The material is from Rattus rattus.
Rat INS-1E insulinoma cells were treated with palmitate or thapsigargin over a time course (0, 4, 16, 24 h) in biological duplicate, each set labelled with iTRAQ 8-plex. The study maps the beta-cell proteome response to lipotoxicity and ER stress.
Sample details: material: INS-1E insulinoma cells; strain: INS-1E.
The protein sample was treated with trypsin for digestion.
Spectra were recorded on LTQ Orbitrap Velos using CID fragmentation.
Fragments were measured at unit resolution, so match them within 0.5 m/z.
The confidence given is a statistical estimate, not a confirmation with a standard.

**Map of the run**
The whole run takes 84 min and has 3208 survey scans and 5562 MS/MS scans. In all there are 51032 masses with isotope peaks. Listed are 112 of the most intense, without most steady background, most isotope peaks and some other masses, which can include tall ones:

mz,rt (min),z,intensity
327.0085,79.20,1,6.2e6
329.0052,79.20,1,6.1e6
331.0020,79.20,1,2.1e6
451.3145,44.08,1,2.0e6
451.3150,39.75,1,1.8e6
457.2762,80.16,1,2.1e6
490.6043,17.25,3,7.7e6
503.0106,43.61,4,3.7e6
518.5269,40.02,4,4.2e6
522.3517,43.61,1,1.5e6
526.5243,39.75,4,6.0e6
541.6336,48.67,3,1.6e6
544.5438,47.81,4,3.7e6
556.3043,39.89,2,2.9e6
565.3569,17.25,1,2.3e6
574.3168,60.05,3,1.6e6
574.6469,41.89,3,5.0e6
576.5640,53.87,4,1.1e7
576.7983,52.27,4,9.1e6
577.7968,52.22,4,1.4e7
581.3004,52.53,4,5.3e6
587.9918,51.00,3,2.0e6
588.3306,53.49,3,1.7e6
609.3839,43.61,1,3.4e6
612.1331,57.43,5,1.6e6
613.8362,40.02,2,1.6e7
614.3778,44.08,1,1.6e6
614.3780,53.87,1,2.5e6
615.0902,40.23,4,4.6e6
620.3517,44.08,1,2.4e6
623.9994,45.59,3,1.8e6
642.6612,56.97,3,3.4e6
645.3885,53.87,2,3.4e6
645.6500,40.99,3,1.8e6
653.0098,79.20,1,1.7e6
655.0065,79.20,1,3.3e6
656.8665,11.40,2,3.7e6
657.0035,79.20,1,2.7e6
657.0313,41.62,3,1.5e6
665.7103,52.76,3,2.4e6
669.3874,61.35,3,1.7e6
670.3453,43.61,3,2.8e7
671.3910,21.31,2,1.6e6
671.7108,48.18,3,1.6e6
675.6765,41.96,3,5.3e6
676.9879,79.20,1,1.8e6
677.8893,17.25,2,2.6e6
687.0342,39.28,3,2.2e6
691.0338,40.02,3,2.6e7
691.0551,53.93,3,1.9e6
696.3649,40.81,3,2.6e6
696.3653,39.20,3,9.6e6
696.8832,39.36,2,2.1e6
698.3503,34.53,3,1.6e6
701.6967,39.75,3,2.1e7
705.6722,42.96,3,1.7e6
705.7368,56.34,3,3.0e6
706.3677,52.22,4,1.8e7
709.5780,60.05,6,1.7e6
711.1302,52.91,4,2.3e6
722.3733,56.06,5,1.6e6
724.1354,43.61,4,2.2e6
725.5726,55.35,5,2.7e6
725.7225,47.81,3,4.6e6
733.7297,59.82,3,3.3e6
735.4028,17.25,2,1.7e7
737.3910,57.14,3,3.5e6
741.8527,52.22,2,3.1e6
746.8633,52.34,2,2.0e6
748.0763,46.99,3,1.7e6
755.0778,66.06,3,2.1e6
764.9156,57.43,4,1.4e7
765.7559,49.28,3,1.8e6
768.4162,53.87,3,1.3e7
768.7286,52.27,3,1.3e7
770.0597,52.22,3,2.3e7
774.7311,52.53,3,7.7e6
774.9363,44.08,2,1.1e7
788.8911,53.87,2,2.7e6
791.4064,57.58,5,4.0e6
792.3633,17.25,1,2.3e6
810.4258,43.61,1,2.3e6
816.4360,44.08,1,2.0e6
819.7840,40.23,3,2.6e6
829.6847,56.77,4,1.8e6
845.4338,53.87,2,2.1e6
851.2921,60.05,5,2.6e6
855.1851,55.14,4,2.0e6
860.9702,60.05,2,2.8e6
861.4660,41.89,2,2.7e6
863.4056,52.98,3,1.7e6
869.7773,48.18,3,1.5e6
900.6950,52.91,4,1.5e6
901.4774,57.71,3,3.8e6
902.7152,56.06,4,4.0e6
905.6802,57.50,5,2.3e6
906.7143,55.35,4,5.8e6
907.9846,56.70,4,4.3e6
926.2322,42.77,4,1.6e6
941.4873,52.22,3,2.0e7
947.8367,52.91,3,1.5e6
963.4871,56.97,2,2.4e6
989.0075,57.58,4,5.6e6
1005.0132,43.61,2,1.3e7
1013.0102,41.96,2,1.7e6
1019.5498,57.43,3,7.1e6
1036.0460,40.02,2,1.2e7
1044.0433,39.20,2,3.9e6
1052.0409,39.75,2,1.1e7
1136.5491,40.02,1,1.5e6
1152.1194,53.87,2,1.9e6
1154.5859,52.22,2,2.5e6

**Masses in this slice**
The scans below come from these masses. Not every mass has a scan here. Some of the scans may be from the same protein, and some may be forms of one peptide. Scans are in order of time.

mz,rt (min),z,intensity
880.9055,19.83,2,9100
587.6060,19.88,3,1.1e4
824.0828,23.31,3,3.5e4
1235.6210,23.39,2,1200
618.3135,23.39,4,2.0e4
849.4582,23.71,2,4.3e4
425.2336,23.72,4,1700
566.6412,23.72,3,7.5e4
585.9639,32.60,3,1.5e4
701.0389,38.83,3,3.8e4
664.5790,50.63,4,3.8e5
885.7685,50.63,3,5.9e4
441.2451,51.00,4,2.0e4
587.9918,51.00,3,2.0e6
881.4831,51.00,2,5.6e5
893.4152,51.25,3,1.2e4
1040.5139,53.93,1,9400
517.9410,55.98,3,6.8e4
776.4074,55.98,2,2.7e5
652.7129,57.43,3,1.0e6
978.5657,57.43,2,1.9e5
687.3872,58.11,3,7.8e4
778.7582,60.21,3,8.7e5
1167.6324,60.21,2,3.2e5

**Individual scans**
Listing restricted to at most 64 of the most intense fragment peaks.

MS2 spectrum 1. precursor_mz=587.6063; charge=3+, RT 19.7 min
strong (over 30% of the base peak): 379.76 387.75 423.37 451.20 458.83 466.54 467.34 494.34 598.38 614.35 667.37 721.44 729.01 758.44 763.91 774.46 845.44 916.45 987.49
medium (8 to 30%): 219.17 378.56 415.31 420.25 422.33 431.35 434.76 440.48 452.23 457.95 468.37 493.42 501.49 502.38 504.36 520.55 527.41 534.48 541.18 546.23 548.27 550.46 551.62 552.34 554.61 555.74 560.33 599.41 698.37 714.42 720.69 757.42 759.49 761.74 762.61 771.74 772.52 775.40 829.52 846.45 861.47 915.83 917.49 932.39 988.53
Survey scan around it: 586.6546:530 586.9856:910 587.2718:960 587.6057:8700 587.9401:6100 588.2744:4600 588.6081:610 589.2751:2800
ID: (+304.21)-YDDM(+15.99)AAC(+57.02)M(+31.99)K(+304.21) (confidence 90%)
Ion assignments:
y1 451.20
y4²⁺ or b4²⁺ 423.37
y5 or b5 916.45
b6 987.49
y3 774.46
y5²⁺ or b5²⁺ 458.83
y4 or b4 845.44
y2 614.35
y3²⁺ 387.75
b6²⁺ 494.34
b3 698.37
y1 13C 452.23
b6 13C 988.53
y3-NH3 757.42
y3 13C 775.40

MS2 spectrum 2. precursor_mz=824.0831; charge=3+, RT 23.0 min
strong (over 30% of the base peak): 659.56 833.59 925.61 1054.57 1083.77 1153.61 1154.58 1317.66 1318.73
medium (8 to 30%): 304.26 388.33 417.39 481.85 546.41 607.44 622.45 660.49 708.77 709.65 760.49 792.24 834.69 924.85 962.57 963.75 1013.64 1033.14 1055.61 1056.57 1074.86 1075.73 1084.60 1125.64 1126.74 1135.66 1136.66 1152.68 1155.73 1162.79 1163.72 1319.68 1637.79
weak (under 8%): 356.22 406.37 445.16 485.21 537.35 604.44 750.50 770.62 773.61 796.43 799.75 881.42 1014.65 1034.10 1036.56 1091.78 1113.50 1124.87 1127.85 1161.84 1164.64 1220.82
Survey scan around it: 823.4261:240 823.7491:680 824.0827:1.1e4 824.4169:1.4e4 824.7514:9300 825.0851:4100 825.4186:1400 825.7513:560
ID: (+304.21)-TSESSEEVPEEEPEK(+304.21)R (confidence 99%)
Ion assignments:
y8 1317.66
b8 1153.61
y8²⁺ 659.56
b7 1054.57
b8 13C 1154.58
y8 13C 1318.73
y4 833.59
b7 13C 1055.61
y4²⁺ 417.39
y2 607.44
y9²⁺ 708.77
y6²⁺ 546.41
y4 13C 834.69
y15²⁺ 1033.14
b8-H2O 1135.66
y2²⁺ 304.26
y5 962.57
y5²⁺ 481.85
y13²⁺ 924.85
y5 13C 963.75
b12 1637.79
b3 622.45
b8-H2O 13C 1136.66
b7-H2O 1036.56
y10²⁺ 773.61
b1 406.37
y6 1091.78
b3-H2O 604.44
b5 796.43
y12²⁺ 881.42
y7 1220.82

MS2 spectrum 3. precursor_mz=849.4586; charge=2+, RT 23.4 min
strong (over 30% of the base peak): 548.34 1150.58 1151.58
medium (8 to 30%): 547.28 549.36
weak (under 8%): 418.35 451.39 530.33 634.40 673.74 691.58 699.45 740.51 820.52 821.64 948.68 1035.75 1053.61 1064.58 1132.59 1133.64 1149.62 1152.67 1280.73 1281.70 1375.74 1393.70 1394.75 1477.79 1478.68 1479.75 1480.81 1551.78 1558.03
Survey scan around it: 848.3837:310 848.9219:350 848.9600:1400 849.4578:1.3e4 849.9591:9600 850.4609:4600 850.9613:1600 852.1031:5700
ID: (+304.21)-LESGEQSDPK(+304.21) (confidence 99%)
Ion assignments:
b8 1150.58
y2 548.34
y2 13C 549.36
b2 547.28
b8-H2O 1132.59
b5 820.52
y1 451.39
b6 948.68
b1 418.35
y9 1280.73
b5 13C 821.64
b3 634.40
y9 13C 1281.70

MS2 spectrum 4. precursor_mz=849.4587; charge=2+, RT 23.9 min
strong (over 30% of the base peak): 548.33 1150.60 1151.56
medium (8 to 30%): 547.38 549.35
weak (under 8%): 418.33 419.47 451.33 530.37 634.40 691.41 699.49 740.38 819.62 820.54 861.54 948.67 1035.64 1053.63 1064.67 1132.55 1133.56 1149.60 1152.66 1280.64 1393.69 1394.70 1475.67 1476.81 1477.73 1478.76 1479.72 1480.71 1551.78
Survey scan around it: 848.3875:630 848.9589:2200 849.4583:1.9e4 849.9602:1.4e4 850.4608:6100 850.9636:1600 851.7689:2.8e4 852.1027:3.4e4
Same precursor as scan 3 and at about the same time. The peaks in common include scan 3's b2, b3, b5, b6, b8, y1, y2 and y9.
ID: (+304.21)-LESGEQSDPK(+304.21) (confidence 99%)
Ion assignments:
b8 1150.60
y2 548.33
b2 547.38
y2 13C 549.35
y1 451.33
b1 418.33
b5 820.54
b8-H2O 1132.55
b6 948.67
y9 1280.64
b3 634.40
b7 1035.64
b1 13C 419.47
b4 691.41

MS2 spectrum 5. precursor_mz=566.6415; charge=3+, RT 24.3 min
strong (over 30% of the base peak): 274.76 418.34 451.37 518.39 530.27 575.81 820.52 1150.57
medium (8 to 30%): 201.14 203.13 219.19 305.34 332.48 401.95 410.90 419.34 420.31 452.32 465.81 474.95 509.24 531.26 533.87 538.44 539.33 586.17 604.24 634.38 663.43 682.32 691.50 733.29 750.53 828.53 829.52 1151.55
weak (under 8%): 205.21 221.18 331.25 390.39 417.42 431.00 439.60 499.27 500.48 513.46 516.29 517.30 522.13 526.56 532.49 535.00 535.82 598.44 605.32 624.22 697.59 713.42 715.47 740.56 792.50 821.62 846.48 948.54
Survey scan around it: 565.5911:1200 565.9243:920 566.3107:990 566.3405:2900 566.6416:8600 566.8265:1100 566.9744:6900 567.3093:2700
Same neutral mass as scan 3, in a different charge state. Shared peaks include that scan's b1, b3, b5, b6, b8 and y1.
ID: (+304.21)-LESGEQSDPK(+304.21) (confidence 99%)
Ion assignments:
y2²⁺ 274.76
y1 451.37
b1 418.34
b8²⁺ 575.81
b8 1150.57
b7²⁺ 518.39
b5 820.52
b5²⁺ 410.90
b3 634.38
y3 663.43
b5-H2O²⁺ 401.95
y1 13C 452.32
b6²⁺ 474.95
y4 750.53
b4 691.50
b1 13C 419.34
b6-H2O²⁺ 465.81
b7-H2O²⁺ 509.24
y3²⁺ 332.48
b6 948.54
b5 13C 821.62
a1 390.39

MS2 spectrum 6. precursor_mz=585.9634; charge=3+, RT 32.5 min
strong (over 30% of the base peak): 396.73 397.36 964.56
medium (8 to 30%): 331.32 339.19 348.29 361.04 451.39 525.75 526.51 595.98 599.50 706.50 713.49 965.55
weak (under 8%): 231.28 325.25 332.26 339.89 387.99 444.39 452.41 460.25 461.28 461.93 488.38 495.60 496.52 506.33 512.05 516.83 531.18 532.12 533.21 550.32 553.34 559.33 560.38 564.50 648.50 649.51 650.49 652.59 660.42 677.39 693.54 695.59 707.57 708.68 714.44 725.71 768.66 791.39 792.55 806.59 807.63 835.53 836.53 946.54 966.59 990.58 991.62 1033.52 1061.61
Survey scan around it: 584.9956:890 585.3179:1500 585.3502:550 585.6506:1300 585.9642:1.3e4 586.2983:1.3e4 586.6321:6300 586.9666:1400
ID: (+304.21)-RSEN(+0.98)EEFVEVGR (confidence 99%)
Ion assignments:
b4²⁺ 396.73
y8 964.56
y8 13C 965.55
b3²⁺ 339.19
b9²⁺ 713.49
y10-H2O²⁺ 595.98
y3 331.32
y6 706.50
b7²⁺ 599.50
b6²⁺ 525.75
y5 559.33
y4 460.25
y7 835.53
y11²⁺ 648.50
y9-H2O 1061.61
b4 792.55
b3-NH3 660.42
y7 13C 836.53
y5 13C 560.38
y6 13C 707.57
b3 677.39

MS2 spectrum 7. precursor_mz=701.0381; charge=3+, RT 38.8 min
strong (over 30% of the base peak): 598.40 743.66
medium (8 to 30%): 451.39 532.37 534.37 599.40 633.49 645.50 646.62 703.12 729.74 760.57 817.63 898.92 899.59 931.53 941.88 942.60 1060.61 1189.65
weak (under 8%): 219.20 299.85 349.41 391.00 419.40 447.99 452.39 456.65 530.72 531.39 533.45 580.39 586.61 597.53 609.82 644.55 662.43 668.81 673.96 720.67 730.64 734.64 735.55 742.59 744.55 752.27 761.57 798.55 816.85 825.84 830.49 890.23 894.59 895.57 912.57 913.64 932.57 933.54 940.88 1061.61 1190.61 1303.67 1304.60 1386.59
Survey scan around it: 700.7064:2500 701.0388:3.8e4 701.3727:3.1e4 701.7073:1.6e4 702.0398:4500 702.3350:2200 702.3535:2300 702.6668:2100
ID: (+304.21)-NLIDGNEENTVM(+15.99)K(+304.21) (confidence 99%)
Ion assignments:
y2 598.40
b11-H2O²⁺ 743.66
b3 645.50
y1 451.39
y2 13C 599.40
b4 760.57
b7 1060.61
b8 1189.65
b2 532.37
b6 931.53
b10²⁺ 703.12
b5 or b12-NH3²⁺ 817.63
b3 13C 646.62
y5 912.57
b9 1303.67
b8 13C 1190.61
y4 798.55
b1 419.40
b6 13C 932.57
b7 13C 1061.61
y5-H2O 894.59
y3²⁺ 349.41
b4 13C 761.57
y1 13C 452.39
b2 13C 533.45
b9 13C 1304.60
y9-H2O²⁺ 662.43
y2²⁺ 299.85
y2-H2O 580.39

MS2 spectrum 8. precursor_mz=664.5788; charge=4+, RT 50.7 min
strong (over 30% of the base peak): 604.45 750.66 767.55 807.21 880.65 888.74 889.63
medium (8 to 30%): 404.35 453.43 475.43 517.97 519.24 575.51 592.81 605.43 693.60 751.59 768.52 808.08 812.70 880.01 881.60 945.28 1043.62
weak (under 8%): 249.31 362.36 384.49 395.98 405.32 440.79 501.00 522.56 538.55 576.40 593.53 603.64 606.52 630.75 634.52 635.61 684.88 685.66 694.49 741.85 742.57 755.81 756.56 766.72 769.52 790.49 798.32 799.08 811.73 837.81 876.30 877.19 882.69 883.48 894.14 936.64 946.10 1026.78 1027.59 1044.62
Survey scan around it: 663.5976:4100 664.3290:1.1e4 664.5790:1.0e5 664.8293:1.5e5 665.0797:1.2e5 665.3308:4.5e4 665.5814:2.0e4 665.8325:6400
ID: (+304.21)-GLEYLYLNVHDEDRDDQTR (confidence 99%)
Ion assignments:
y14²⁺ 888.74
y12²⁺ 750.66
y13²⁺ 807.21
b4 767.55
b3 604.45
b5 880.65
y11²⁺ 693.60
b4 13C 768.52
b6 1043.62
y15²⁺ 945.28
b5 13C 881.60
y7²⁺ 453.43
b3 13C 605.43
y8²⁺ 517.97
y14³⁺ 592.81
y9²⁺ 575.51
y3 404.35
y4 519.24
b2 475.43
b6 13C 1044.62
b1 362.36
y5 634.52
y6 790.49
y3 13C 405.32

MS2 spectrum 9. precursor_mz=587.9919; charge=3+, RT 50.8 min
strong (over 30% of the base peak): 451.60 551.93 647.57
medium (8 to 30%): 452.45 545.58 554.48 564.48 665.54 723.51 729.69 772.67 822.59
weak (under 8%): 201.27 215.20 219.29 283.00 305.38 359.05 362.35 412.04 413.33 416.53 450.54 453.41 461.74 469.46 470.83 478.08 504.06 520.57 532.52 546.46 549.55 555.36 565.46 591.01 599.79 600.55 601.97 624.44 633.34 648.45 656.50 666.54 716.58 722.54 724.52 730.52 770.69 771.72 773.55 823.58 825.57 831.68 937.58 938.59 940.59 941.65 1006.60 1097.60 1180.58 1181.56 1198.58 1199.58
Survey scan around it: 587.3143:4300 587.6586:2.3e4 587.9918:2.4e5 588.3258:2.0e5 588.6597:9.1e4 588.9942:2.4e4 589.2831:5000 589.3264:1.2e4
ID: (+304.21)-FGDVVDC(+57.02)TLK(+304.21) (confidence 99%)
Ion assignments:
y1 451.60
b9-H2O²⁺ or y3-H2O 647.57
y2 564.48
b4 723.51
b5 822.59
y3 665.54
b6 937.58
b6²⁺ 469.46
b5²⁺ 412.04
b5 13C 823.58
b4 13C 724.52
b8-H2O²⁺ 591.01
y5²⁺ 470.83
b3 624.44
y5 940.59
b8 1198.58
y4²⁺ 413.33
b6 13C 938.59
y4 825.57
y3 13C 666.54
y2²⁺ 283.00
b8²⁺ 599.79
y6²⁺ 520.57
b8 13C 1199.58
b7 1097.60
y2 13C 565.46
y5 13C 941.65

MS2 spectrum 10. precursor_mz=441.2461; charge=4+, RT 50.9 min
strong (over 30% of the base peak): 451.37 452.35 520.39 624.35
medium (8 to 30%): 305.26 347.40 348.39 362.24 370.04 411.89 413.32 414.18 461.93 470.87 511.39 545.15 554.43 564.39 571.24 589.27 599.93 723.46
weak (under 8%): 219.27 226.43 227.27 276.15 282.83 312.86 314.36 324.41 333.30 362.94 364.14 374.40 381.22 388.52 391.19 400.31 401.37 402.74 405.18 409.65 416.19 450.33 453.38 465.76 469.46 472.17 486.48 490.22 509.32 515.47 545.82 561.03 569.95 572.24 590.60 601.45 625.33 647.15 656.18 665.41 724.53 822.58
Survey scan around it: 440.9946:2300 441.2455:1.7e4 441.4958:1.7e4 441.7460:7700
The same neutral mass as scan 9, at another charge and at about the same time. Recurring here: scan 9's b5²⁺, b8²⁺, y1, y2, y3, y4²⁺, y5²⁺ and y6²⁺.
ID: (+304.21)-FGDVVDC(+57.02)TLK(+304.21) (confidence 99%)
Ion assignments:
y1 451.37
y6²⁺ 520.39
b3 624.35
b5²⁺ 411.89
b4²⁺ 362.24
y5²⁺ 470.87
b4 723.46
y6-H2O²⁺ 511.39
y2 564.39
y4²⁺ 413.32
y5-H2O²⁺ 461.93
b8²⁺ 599.93
y3 665.41
b4 13C 724.53
b3 13C 625.33
b2 509.32
b5 822.58
y7²⁺ 569.95

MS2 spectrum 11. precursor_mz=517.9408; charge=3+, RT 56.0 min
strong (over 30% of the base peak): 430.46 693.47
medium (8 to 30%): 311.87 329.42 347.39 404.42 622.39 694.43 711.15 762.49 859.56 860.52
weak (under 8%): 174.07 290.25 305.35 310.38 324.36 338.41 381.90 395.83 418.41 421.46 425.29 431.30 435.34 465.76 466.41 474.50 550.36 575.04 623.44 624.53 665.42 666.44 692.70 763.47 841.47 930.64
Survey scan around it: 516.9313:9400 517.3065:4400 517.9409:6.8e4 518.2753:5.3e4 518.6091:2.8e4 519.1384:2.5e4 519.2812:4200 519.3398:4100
ID: (+304.21)-VW(+31.99)APPDDFRI (confidence 90%)
Ion assignments:
y7²⁺ 430.46
b3 693.47
y6 762.49
y7 859.56
b2 622.39
b3 13C 694.43
b3²⁺ 347.39
b9²⁺ 711.15
b2²⁺ 311.87
b1 404.42
y7 13C 860.52
y6 13C 763.47
y7-H2O²⁺ 421.46
y5 665.42
b2 13C 623.44
y9²⁺ 575.04
y3 435.34
y4 550.36
b4²⁺ 395.83
y8²⁺ 465.76
y5-H2O²⁺ 324.36
y5 13C 666.44
y8 930.64

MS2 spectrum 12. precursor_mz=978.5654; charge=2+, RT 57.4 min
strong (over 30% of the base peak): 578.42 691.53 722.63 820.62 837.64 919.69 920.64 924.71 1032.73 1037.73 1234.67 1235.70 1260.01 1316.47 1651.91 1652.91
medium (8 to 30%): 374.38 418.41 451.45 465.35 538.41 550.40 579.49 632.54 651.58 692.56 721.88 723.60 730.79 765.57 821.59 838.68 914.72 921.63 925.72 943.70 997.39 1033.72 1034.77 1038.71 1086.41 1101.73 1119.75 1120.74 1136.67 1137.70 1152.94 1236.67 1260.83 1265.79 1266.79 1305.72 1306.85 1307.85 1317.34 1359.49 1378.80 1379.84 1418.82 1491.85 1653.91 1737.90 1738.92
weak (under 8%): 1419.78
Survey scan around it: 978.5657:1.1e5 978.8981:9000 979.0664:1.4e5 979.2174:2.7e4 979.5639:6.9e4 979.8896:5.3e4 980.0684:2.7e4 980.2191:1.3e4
ID: (+304.21)-C(+57.02)IIEVLSN(+0.98)ALSK(+304.21) (confidence 99%)
Ion assignments:
y4 722.63
b5 919.69
b4 820.62
b8 1234.67
b6 1032.73
y6 924.71
b8 13C 1235.70
y7 1037.73
y5 837.64
b2 578.42
b3 691.53
b5 13C 920.64
y4 13C 723.60
b1 465.35
b6 13C 1033.72
y8 1136.67
y1 451.45
b4 13C 821.59
y10 1378.80
y2 538.41
y6 13C 925.72
b7 1119.75
y9 1265.79
b7-H2O 1101.73
y8 13C 1137.70
y9 13C 1266.79
y7 13C 1038.71
y3 651.58
y5 13C 838.68
b7 13C 1120.74
b3 13C 692.56
y10 13C 1379.84
a2 550.40
b10 1418.82
b9 1305.72
b2 13C 579.49
b10 13C 1419.78

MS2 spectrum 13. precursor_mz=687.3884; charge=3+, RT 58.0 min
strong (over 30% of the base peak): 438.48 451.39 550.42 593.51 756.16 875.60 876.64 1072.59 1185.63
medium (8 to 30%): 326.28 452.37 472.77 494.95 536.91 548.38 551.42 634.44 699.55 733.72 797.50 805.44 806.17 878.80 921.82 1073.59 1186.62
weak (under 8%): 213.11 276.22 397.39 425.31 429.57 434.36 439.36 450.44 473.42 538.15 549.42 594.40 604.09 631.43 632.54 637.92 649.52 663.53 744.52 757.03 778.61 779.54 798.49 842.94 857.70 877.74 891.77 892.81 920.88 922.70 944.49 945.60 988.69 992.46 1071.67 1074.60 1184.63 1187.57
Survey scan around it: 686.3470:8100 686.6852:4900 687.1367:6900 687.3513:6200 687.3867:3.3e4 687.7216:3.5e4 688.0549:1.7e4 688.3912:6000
ID: (+304.21)-EAEYFQLPDLVK(+304.21) (confidence 99%)
Ion assignments:
y5 875.60
y1 451.39
b7²⁺ 593.51
y5²⁺ 438.48
y2 550.42
b7 1185.63
b6 1072.59
y5 13C 876.64
b10²⁺ 756.16
b4 797.50
b7 13C 1186.62
b6²⁺ 536.91
b6 13C 1073.59
b9²⁺ 699.55
y6²⁺ 494.95
y1 13C 452.37
y2 13C 551.42
b5²⁺ 472.77
b3 634.44
b5 944.49
b4 13C 798.49
y3 663.53
y6 988.69
b5 13C 945.60

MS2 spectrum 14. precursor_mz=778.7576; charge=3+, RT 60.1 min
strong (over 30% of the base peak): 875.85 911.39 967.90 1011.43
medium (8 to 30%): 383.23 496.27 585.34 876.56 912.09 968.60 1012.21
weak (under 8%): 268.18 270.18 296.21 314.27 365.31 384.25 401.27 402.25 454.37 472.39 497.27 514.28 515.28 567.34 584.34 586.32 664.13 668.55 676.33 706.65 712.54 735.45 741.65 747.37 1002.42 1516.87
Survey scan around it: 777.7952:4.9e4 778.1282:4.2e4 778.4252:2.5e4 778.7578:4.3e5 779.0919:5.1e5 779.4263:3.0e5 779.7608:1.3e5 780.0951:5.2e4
ID: (+42.01)-ASLSLAPVNIFK(+304.21)AGADEER (confidence 90%)
Ion assignments:
y13²⁺ 875.85
y14²⁺ 911.39
y16²⁺ 1011.43
y15²⁺ 967.90
b5-H2O 496.27
b4-H2O 383.23
b6 585.34
b5-H2O 13C 497.27
b5 514.28
b4 401.27
b6 13C 586.32
b4-H2O 13C 384.25
b3-H2O 296.21
b3 314.27
b6-H2O 567.34
b5 13C 515.28
y6 676.33
y7 747.37
b4 13C 402.25

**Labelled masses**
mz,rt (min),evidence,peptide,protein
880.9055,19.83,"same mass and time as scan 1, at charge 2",(+304.21)-YDDM(+15.99)AAC(+57.02)M(+31.99)K(+304.21),Ywhaz
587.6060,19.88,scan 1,(+304.21)-YDDM(+15.99)AAC(+57.02)M(+31.99)K(+304.21),Ywhaz
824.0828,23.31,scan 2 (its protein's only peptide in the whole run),(+304.21)-TSESSEEVPEEEPEK(+304.21)R,Fam169a (rests on one peptide)
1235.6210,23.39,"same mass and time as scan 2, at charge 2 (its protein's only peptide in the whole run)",(+304.21)-TSESSEEVPEEEPEK(+304.21)R,Fam169a (rests on one peptide)
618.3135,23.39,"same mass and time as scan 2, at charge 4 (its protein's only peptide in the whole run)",(+304.21)-TSESSEEVPEEEPEK(+304.21)R,Fam169a (rests on one peptide)
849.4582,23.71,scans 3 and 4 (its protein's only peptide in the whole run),(+304.21)-LESGEQSDPK(+304.21),"Treacher Collins Franceschetti syndrome 1, homolog (Predicted), isoform CRA_a (A6IXE0) (rests on one peptide)"
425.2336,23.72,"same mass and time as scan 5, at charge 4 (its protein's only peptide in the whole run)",(+304.21)-LESGEQSDPK(+304.21),"Treacher Collins Franceschetti syndrome 1, homolog (Predicted), isoform CRA_a (A6IXE0) (rests on one peptide)"
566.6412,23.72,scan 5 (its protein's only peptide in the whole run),(+304.21)-LESGEQSDPK(+304.21),"Treacher Collins Franceschetti syndrome 1, homolog (Predicted), isoform CRA_a (A6IXE0) (rests on one peptide)"
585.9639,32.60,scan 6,(+304.21)-RSEN(+0.98)EEFVEVGR,Prkar1a
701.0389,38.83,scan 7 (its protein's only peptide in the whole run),(+304.21)-NLIDGNEENTVM(+15.99)K(+304.21),Hells (rests on one peptide)
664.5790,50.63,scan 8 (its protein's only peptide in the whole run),(+304.21)-GLEYLYLNVHDEDRDDQTR,Dync1li1 (rests on one peptide)
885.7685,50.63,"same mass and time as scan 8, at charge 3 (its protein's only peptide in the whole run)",(+304.21)-GLEYLYLNVHDEDRDDQTR,Dync1li1 (rests on one peptide)
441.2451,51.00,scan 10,(+304.21)-FGDVVDC(+57.02)TLK(+304.21),Hnrnpd
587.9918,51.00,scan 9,(+304.21)-FGDVVDC(+57.02)TLK(+304.21),Hnrnpd
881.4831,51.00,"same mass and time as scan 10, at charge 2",(+304.21)-FGDVVDC(+57.02)TLK(+304.21),Hnrnpd
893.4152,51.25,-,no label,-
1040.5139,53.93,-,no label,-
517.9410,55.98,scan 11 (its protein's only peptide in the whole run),(+304.21)-VW(+31.99)APPDDFRI,Mrpl13 (rests on one peptide)
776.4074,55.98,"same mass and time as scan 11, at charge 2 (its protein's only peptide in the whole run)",(+304.21)-VW(+31.99)APPDDFRI,Mrpl13 (rests on one peptide)
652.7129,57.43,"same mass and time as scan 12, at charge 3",(+304.21)-C(+57.02)IIEVLSN(+0.98)ALSK(+304.21),Chgb
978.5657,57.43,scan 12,(+304.21)-C(+57.02)IIEVLSN(+0.98)ALSK(+304.21),Chgb
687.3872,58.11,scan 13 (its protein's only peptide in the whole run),(+304.21)-EAEYFQLPDLVK(+304.21),Kctd16 (rests on one peptide)
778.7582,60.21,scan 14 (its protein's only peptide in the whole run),(+42.01)-ASLSLAPVNIFK(+304.21)AGADEER,Cct2 (rests on one peptide)
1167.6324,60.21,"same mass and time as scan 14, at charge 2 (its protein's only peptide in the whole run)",(+42.01)-ASLSLAPVNIFK(+304.21)AGADEER,Cct2 (rests on one peptide)